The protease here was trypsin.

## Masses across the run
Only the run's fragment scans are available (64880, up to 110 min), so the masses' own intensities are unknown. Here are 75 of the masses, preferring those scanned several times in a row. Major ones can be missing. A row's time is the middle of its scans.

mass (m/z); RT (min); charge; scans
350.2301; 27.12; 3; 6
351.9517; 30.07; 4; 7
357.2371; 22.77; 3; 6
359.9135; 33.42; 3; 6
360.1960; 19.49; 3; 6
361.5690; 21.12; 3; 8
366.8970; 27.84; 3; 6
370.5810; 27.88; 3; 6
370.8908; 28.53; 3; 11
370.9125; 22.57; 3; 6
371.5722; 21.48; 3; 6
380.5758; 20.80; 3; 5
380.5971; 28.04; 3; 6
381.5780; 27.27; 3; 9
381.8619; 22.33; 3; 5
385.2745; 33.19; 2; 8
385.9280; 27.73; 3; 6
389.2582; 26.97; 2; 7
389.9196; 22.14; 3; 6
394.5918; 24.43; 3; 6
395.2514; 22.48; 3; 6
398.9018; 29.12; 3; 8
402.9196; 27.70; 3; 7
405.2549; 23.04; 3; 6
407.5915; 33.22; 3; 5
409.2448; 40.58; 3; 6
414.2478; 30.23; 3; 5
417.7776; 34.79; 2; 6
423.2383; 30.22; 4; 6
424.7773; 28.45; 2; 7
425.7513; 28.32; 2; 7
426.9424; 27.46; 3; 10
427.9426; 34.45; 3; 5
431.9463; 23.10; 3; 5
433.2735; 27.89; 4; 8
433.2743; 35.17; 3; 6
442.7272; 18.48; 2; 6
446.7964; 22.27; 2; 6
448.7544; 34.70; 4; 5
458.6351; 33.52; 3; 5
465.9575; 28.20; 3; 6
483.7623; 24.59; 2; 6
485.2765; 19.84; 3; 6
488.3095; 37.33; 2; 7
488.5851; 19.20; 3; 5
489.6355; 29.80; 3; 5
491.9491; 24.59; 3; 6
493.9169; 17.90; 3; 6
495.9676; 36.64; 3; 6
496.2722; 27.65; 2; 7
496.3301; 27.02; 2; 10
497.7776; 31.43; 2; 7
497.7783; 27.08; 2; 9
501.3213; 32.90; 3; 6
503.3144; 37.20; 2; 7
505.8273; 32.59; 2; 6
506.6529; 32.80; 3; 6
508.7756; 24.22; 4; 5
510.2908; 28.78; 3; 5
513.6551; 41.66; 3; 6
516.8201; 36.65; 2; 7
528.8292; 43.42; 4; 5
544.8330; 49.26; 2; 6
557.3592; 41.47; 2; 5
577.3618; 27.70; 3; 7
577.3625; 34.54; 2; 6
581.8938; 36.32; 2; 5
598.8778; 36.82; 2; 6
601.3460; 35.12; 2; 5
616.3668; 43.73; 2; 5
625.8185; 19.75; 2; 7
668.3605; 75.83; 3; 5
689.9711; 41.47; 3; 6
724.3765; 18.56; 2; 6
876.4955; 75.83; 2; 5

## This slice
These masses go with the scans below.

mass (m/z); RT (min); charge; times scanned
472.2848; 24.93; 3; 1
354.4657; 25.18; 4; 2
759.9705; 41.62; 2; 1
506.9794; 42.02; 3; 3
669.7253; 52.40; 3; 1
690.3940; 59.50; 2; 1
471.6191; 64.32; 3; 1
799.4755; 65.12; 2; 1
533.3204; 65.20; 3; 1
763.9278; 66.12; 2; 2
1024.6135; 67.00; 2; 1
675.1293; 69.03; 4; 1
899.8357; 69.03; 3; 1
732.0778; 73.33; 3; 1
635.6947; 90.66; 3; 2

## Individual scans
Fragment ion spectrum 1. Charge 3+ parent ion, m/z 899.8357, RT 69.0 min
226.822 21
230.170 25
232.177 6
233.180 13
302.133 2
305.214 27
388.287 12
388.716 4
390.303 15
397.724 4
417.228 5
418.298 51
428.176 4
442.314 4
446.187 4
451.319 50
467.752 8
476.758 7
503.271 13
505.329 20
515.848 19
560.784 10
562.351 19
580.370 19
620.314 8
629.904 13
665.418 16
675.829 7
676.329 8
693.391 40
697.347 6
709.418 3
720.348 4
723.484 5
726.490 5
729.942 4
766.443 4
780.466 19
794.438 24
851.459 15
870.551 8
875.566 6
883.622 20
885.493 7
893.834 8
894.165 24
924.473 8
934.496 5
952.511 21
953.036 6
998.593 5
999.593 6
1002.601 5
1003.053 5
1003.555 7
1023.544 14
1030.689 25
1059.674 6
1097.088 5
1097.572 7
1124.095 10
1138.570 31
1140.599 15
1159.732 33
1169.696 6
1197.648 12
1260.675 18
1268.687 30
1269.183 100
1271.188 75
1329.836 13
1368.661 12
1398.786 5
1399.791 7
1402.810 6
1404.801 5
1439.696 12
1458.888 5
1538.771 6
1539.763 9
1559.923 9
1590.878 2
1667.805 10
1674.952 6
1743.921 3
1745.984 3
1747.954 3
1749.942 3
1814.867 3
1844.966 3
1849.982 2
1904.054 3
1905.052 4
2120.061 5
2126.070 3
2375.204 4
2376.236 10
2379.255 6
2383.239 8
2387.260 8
Peak annotations: 418.298 (b1); 451.319 (y1); 693.391 (b4); 1159.732 (y4); 1138.570 (b9); 305.214 (tag ion); 1030.689 (y3); 894.165 (precursor-NH3+++); 794.438 (b5); 952.511 (b7); 505.329 (b2); 883.622 (y2); 780.466 (y8++); 580.370 (y4++); 562.351 (b3); 515.848 (y3++); 665.418 (y6++); 1140.599 (y16++); 390.303 (a1); 851.459 (b6); 1023.544 (b8); 1329.836 (y6); 629.904 (y5++); 1439.696 (b12); 1368.661 (b11); 1124.095 (b16++); 1667.805 (b14); 1539.763 (b13 13C); 1559.923 (y8); 893.834 (precursor-H2O+++); 1003.555 (y13++ 13C); 1674.952 (y9); 1538.771 (b13); 1458.888 (y7); 1097.088 (y15++); 1003.053 (y13++); 934.496 (b7-H2O); 766.443 (a5); 1905.052 (y12 13C); 729.942 (y7++); 442.314 (y2++); 709.418 (internal-EFK[+304.2071]); 1745.984 (y10); 1904.054 (y12); 1814.867 (b15); 302.133 (internal-TEA)
Candidate: [+304.2071]-LSGMTGTADTEAVEFK[+304.2071]K[+304.2071] (prob. 0.99)

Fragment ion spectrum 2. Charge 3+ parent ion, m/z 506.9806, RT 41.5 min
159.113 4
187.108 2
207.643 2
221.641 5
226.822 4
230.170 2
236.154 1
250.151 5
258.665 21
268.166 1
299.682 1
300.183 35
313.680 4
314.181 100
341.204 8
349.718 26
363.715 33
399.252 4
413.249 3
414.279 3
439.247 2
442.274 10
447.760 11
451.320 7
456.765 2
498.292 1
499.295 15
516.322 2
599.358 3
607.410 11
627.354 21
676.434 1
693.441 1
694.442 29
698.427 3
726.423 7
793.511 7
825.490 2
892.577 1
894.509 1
Peak annotations: 314.181 (b3++); 363.715 (b4++); 694.442 (y4); 627.354 (b3); 499.295 (b2); 447.760 (b6-H2O++); 607.410 (y3); 442.274 (b1); 451.320 (y1); 793.511 (y5); 726.423 (b4); 221.641 (b1++); 250.151 (b2++); 159.113 (internal-VS-CO); 599.358 (a3); 413.249 (b5++); 698.427 (a4); 414.279 (a1); 187.108 (internal-VS); 456.765 (b6++); 825.490 (b5); 892.577 (y6); 676.434 (y4-H2O); 894.509 (b6-H2O)
Candidate: [+304.2071]-HGQVVSVGK[+304.2071] (prob. 0.99)

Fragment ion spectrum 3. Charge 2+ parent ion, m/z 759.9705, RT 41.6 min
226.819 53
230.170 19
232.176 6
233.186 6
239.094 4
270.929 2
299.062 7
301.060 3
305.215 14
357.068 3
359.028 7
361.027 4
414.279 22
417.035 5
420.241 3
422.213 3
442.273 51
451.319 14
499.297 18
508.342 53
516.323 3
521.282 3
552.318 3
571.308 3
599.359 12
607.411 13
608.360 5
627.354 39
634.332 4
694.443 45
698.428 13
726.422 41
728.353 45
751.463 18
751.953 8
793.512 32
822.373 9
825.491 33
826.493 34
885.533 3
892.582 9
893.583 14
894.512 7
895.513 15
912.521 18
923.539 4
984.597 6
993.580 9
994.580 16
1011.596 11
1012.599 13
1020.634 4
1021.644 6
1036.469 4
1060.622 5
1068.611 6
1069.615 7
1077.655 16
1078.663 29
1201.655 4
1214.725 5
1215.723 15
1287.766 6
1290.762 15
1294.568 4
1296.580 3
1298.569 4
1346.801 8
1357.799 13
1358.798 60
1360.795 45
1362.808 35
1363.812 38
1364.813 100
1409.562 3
Same neutral mass as scan 2, at another charge and at about the same time. Shared peaks include scan 2's b3, b4, b5, y1, y3, y4, y5 and y6.
Peak annotations: 508.342 (y2); 442.273 (b1); 694.443 (y4); 726.422 (b4); 627.354 (b3); 826.493 (b5 13C); 825.491 (b5); 793.512 (y5); 414.279 (a1); 499.297 (b2); 912.521 (b6); 1077.655 (y8); 305.215 (tag ion); 451.319 (y1); 698.428 (a4); 1012.599 (b7 13C); 607.411 (y3); 599.359 (a3); 1011.596 (b7); 993.580 (b7-H2O); 892.582 (y6); 894.512 (b6-H2O); 1069.615 (b8 13C); 1068.611 (b8); 1060.622 (y8-NH3); 1020.634 (y7)
Candidate: [+304.2071]-HGQVVSVGK[+304.2071] (prob. 0.90)

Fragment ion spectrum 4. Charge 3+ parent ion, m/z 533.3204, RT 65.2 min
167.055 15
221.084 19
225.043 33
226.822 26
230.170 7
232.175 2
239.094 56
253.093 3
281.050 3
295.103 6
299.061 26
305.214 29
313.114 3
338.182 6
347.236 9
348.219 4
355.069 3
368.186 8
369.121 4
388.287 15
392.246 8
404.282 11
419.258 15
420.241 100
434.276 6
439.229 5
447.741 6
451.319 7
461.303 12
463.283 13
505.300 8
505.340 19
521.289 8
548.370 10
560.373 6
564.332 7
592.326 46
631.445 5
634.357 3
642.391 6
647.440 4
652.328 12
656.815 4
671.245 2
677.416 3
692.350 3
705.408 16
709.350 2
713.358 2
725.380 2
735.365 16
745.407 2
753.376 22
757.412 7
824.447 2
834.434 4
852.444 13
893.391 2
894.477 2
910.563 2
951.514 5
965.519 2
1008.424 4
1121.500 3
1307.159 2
Peak annotations: 305.214 (tag ion); 753.376 (b4); 735.365 (b4-H2O); 852.444 (b5); 652.328 (b3); 548.370 (y2); 521.289 (b2); 392.246 (b1); 951.514 (b6); 834.434 (b5-H2O); 647.440 (y3); 725.380 (a4); 824.447 (a5)
Candidate: [+304.2071]-SEMTVVVK[+304.2071]P (prob. 0.90)

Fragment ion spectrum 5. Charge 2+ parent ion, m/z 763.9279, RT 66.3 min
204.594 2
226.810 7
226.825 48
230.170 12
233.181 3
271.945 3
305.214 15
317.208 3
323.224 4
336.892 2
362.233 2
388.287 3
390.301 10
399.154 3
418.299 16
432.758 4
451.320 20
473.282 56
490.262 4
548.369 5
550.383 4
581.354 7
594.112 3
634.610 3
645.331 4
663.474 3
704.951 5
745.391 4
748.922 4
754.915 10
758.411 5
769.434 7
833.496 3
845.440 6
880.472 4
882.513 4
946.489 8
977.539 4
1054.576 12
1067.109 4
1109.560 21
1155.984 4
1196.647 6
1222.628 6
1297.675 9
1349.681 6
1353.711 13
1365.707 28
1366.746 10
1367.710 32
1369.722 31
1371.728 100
Peak annotations: 473.282 (y5); 1109.560 (y11); 418.299 (b1); 305.214 (tag ion); 1054.576 (b7); 390.301 (a1); 754.915 (precursor-H2O++); 946.489 (y10); 769.434 (b4); 581.354 (b2); 845.440 (y9); 1196.647 (b9); 758.411 (y8); 645.331 (y7); 882.513 (b5)
Candidate: [+304.2071]-LYTSLGDAAVGR (prob. 0.99)

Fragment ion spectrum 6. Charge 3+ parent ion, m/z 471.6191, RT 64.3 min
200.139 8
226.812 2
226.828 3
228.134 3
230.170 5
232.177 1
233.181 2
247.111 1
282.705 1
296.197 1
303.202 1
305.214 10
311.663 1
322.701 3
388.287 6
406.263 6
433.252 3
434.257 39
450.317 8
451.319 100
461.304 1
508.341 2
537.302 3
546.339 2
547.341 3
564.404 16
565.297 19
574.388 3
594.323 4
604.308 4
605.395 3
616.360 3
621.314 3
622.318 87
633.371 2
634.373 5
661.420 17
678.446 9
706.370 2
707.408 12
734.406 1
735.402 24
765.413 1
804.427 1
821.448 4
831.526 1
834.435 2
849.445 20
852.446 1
Peak annotations: 451.319 (y1); 622.318 (b3); 434.257 (b1); 735.402 (b4); 849.445 (b5); 565.297 (b2); 661.420 (y3-NH3); 564.404 (y2); 707.408 (a4); 305.214 (tag ion); 678.446 (y3); 200.139 (internal-LN-CO); 406.263 (a1); 594.323 (a3); 604.308 (b3-H2O); 821.448 (a5); 228.134 (internal-LN); 537.302 (a2); 831.526 (y5-NH3); 282.705 (y2++)
Candidate: [+304.2071]-EMGLNIK[+304.2071] (prob. 0.99)

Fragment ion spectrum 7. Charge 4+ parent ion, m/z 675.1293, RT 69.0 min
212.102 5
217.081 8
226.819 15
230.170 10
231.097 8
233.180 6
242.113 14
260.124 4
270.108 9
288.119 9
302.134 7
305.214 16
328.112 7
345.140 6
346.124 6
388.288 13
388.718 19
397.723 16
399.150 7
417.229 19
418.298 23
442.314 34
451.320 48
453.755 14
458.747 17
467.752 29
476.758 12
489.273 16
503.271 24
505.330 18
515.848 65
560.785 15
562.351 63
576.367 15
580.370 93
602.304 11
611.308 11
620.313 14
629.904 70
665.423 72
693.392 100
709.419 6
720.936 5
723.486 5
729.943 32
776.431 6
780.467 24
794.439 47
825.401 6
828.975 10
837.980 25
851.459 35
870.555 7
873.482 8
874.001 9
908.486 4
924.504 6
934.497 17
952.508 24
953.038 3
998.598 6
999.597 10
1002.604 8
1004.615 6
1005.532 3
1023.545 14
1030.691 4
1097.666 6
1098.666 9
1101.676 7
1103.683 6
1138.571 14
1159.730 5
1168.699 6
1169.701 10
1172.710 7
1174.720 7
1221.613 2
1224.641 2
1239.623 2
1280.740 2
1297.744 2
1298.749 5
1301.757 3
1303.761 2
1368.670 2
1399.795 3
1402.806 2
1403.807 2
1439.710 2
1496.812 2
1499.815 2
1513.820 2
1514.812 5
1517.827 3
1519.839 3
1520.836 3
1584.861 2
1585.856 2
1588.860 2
The same neutral mass as scan 1, in a different charge state and at about the same time. The peaks in common include that scan's y3, y3++, y4, y4++, y5++, y6++, y7++ and y8++.
Peak annotations: 693.392 (b4); 580.370 (y4++); 665.423 (y6++); 629.904 (y5++); 515.848 (y3++); 562.351 (b3); 451.320 (y1); 794.439 (b5); 851.459 (b6); 442.314 (y2++); 729.943 (y7++); 837.980 (y9++); 952.508 (b7); 780.467 (y8++); 418.298 (b1); 505.330 (b2); 934.497 (b7-H2O); 305.214 (tag ion); 1138.571 (b9); 242.113 (internal-TGT-H2O); 1023.545 (b8); 828.975 (y9-H2O++); 288.119 (internal-TAD); 270.108 (internal-TAD-H2O); 217.081 (internal-DT); 231.097 (internal-TE); 328.112 (internal-DTE-H2O); 302.134 (internal-TEA); 776.431 (b5-H2O); 709.419 (internal-EFK[+304.2071]); 346.124 (internal-DTE); 345.140 (internal-GTAD); 1159.730 (y4); 720.936 (y7-H2O++); 1030.691 (y3); 260.124 (internal-TGT); 1005.532 (b8-H2O); 1221.613 (b10-H2O); 1239.623 (b10); 1439.710 (b12); 1368.670 (b11)
Candidate: [+304.2071]-LSGMTGTADTEAVEFK[+304.2071]K[+304.2071] (prob. 0.99)

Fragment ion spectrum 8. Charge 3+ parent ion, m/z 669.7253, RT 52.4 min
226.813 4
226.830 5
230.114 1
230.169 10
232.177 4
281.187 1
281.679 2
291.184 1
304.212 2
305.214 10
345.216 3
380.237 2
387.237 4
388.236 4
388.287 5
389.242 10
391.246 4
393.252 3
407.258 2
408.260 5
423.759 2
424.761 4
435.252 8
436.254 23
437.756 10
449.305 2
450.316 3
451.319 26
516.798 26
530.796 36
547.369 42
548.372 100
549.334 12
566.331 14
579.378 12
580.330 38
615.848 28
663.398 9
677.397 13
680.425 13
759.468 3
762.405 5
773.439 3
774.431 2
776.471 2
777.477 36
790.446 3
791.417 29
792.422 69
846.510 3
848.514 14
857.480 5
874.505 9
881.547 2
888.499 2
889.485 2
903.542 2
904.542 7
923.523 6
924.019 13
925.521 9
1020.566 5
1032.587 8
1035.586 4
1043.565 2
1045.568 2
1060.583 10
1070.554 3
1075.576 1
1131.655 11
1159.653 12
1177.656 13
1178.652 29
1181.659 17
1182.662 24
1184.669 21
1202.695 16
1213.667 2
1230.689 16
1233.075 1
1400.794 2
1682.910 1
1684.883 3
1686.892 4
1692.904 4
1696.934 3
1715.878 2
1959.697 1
Peak annotations: 580.330 (b7++); 530.796 (b6++); 777.477 (y4); 615.848 (b8++); 451.319 (y1); 1230.689 (b8); 1202.695 (a8); 848.514 (y5); 680.425 (y3); 579.378 (y2); 1159.653 (b7); 1131.655 (a7); 1060.583 (b6); 305.214 (tag ion); 389.242 (y4++); 437.756 (b5++); 663.398 (y3-NH3); 874.505 (b5); 1032.587 (a6); 857.480 (b5-NH3); 424.761 (y5++); 345.216 (b3++); 759.468 (y4-H2O); 846.510 (a5); 1043.565 (b6-NH3); 380.237 (y4-H2O++); 1213.667 (b8-NH3); 281.679 (y2-NH3++)
Candidate: [+304.2071]-RVEGQWVAPTQK[+304.2071] (prob. 0.99)

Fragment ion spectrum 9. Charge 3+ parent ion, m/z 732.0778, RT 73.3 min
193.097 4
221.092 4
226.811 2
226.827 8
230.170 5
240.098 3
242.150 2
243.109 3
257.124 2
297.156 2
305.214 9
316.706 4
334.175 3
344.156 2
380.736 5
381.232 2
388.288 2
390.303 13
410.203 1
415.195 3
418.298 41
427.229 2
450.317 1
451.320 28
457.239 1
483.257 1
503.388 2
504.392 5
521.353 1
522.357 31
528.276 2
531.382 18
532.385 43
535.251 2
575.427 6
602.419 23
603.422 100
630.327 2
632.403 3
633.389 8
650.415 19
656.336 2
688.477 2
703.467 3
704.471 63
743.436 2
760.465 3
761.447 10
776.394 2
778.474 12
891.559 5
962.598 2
Peak annotations: 522.357 (y2); 451.320 (y1); 650.415 (y3); 778.474 (y4); 761.447 (y4-NH3); 305.214 (tag ion); 633.389 (y3-NH3); 891.559 (y5); 193.097 (a2); 221.092 (b2); 243.109 (internal-GGQ); 632.403 (y3-H2O); 334.175 (b3); 760.465 (y4-H2O); 257.124 (internal-GQA); 962.598 (y6); 344.156 (internal-TGGQ); 242.150 (internal-LGA); 381.232 (y4-NH3++); 776.394 (b8); 630.327 (b6-H2O); 535.251 (b5)
Candidate: GYINSLGALTGGQALQQAK[+304.2071] (prob. 0.99)

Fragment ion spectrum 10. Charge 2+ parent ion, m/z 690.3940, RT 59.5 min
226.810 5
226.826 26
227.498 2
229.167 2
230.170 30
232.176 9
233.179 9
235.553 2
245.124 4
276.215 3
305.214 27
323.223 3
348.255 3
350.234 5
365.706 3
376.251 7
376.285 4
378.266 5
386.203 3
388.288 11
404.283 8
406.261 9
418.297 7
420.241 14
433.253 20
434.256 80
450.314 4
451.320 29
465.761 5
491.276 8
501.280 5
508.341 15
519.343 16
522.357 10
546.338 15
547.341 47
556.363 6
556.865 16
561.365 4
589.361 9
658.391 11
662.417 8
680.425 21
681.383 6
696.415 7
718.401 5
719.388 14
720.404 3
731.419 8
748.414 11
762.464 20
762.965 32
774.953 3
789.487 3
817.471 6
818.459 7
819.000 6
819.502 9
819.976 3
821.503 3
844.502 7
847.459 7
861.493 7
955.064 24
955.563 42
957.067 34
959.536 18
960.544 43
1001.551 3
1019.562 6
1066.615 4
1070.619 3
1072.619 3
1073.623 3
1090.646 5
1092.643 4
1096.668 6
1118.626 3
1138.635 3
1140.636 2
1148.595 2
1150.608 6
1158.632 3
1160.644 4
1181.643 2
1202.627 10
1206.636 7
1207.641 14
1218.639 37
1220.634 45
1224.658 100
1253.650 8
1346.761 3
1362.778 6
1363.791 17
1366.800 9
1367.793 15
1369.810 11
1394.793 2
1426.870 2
Peak annotations: 960.544 (y9); 305.214 (tag ion); 420.241 (b1); 748.414 (b4); 847.459 (y8); 861.493 (b5); 1019.562 (b7); 681.383 (precursor-H2O++); 501.280 (y5-H2O); 245.124 (y2-NH3); 1001.551 (b7-H2O); 1118.626 (b8)
Candidate: [+304.2071]-DLSQLTGVSR (prob. 0.90)
Likely interfering peptide: [+304.2071]-EIPSLDK[+304.2071]GTAK[+304.2071] [z=3] - 451.320 (y1); 522.357 (y2); 547.341 (b2); 680.425 (y4); 731.419 (b4); 844.502 (b5); 959.536 (b6)

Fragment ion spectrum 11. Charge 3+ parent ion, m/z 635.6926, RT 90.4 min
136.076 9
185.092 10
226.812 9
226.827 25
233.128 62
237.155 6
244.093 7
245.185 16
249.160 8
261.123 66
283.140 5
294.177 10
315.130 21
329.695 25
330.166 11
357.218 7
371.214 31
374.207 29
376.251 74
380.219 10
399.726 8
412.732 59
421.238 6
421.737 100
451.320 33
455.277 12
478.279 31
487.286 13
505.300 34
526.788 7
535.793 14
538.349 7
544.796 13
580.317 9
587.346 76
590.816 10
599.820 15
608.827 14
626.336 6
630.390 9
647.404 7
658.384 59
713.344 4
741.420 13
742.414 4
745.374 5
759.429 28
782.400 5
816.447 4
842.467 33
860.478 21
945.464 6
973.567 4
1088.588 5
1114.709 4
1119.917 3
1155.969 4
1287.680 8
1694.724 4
Peak annotations: 587.346 (b3); 376.251 (b1); 658.384 (b4); 505.300 (y4); 842.467 (b6-H2O); 374.207 (internal-IPY); 759.429 (b5); 315.130 (internal-DAGA); 860.478 (b6); 245.185 (y2); 741.420 (b5-H2O); 330.166 (internal-TID); 630.390 (a4); 136.076 (Y immonium); 1287.680 (b11); 244.093 (internal-DAG); 283.140 (internal-PNA); 1088.588 (b8); 973.567 (b7)
Candidate: [+304.2071]-APNATTIDAGAIPYLL (prob. 0.99)

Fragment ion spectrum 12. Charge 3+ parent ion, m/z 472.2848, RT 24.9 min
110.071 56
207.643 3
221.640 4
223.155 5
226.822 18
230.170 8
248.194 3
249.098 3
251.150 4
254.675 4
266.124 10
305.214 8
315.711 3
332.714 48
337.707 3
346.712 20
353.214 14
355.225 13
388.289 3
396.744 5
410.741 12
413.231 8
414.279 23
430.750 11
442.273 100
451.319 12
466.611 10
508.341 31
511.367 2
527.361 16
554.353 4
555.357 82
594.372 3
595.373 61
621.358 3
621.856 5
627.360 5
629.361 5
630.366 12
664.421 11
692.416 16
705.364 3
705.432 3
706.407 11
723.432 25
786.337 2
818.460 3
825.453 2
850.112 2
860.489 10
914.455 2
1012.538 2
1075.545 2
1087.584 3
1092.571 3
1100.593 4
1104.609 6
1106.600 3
Peak annotations: 442.273 (b1); 555.357 (b2); 595.373 (y3); 110.071 (H immonium); 508.341 (y2); 723.432 (y4); 414.279 (a1); 346.712 (b3++); 692.416 (b3); 527.361 (a2); 353.214 (y4-H2O++); 410.741 (b4++); 451.319 (y1); 430.750 (y5++); 706.407 (y4-NH3); 664.421 (a3); 466.611 (precursor-NH3+++); 266.124 (internal-HQ); 860.489 (y5); 305.214 (tag ion); 223.155 (internal-LH-CO); 251.150 (internal-LH); 221.640 (b1++); 254.675 (y2++); 337.707 (b3-H2O++)
Candidate: [+304.2071]-HLHQSGK[+304.2071] (prob. 0.99)

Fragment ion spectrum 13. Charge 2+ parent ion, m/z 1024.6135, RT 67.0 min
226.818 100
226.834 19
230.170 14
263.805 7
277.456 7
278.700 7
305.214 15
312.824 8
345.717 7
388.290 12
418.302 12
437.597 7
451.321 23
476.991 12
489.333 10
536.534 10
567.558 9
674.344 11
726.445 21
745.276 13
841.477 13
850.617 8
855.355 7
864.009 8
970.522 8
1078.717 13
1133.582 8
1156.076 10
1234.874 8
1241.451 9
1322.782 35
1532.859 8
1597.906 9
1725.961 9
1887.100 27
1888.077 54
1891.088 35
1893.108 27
Peak annotations: 1322.782 (b6); 451.321 (y1); 726.445 (y3); 305.214 (tag ion); 1078.717 (b4); 841.477 (y4); 418.302 (b1); 1597.906 (b8); 850.617 (b2); 970.522 (y5)
Candidate: [+304.2071]-LK[+304.2071]EVEDQFK[+304.2071] (prob. 0.99)

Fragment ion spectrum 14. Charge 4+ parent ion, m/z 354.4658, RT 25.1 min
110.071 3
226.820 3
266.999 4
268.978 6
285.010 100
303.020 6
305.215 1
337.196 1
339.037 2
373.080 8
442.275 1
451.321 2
Peak annotations: 110.071 (H immonium); 451.321 (y1); 305.215 (tag ion); 442.275 (b1)
Candidate: [+304.2071]-HLHQSGK[+304.2071] (prob. 0.90)

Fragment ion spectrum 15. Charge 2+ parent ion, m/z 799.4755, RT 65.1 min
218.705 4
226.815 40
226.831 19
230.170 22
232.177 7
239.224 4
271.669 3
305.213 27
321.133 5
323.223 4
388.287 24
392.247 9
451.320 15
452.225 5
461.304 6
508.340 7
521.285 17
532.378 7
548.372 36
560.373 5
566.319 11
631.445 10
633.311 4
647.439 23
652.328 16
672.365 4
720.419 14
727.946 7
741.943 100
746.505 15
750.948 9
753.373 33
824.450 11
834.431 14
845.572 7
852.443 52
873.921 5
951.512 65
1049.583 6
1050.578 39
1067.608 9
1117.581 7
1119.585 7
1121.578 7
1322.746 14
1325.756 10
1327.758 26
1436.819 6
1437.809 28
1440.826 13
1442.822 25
The same neutral mass as scan 4, at another charge and at about the same time. The peaks in common include that scan's b1, b2, b3, b4, b5, b6, y2 and y3.
Peak annotations: 741.943 (b8++); 951.512 (b6); 852.443 (b5); 1050.578 (b7); 548.372 (y2); 753.373 (b4); 305.213 (tag ion); 647.439 (y3); 521.285 (b2); 652.328 (b3); 746.505 (y4); 834.431 (b5-H2O); 824.450 (a5); 631.445 (internal-VVK[+304.2071]); 392.247 (b1); 532.378 (internal-VK[+304.2071]); 845.572 (y5)
Candidate: [+304.2071]-SEMTVVVK[+304.2071]P (prob. 0.99)

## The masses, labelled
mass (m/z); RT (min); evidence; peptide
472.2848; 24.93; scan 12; [+304.2071]-HLHQSGK[+304.2071]
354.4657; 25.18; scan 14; [+304.2071]-HLHQSGK[+304.2071]
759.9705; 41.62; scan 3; [+304.2071]-HGQVVSVGK[+304.2071]
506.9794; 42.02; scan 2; [+304.2071]-HGQVVSVGK[+304.2071]
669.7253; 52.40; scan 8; [+304.2071]-RVEGQWVAPTQK[+304.2071]
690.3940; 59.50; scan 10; [+304.2071]-DLSQLTGVSR
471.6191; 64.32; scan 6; [+304.2071]-EMGLNIK[+304.2071]
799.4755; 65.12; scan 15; [+304.2071]-SEMTVVVK[+304.2071]P
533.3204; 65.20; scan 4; [+304.2071]-SEMTVVVK[+304.2071]P
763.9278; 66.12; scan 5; [+304.2071]-LYTSLGDAAVGR
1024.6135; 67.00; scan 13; [+304.2071]-LK[+304.2071]EVEDQFK[+304.2071]
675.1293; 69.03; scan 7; [+304.2071]-LSGMTGTADTEAVEFK[+304.2071]K[+304.2071]
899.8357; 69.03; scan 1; [+304.2071]-LSGMTGTADTEAVEFK[+304.2071]K[+304.2071]
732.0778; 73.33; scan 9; GYINSLGALTGGQALQQAK[+304.2071]
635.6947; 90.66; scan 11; [+304.2071]-APNATTIDAGAIPYLL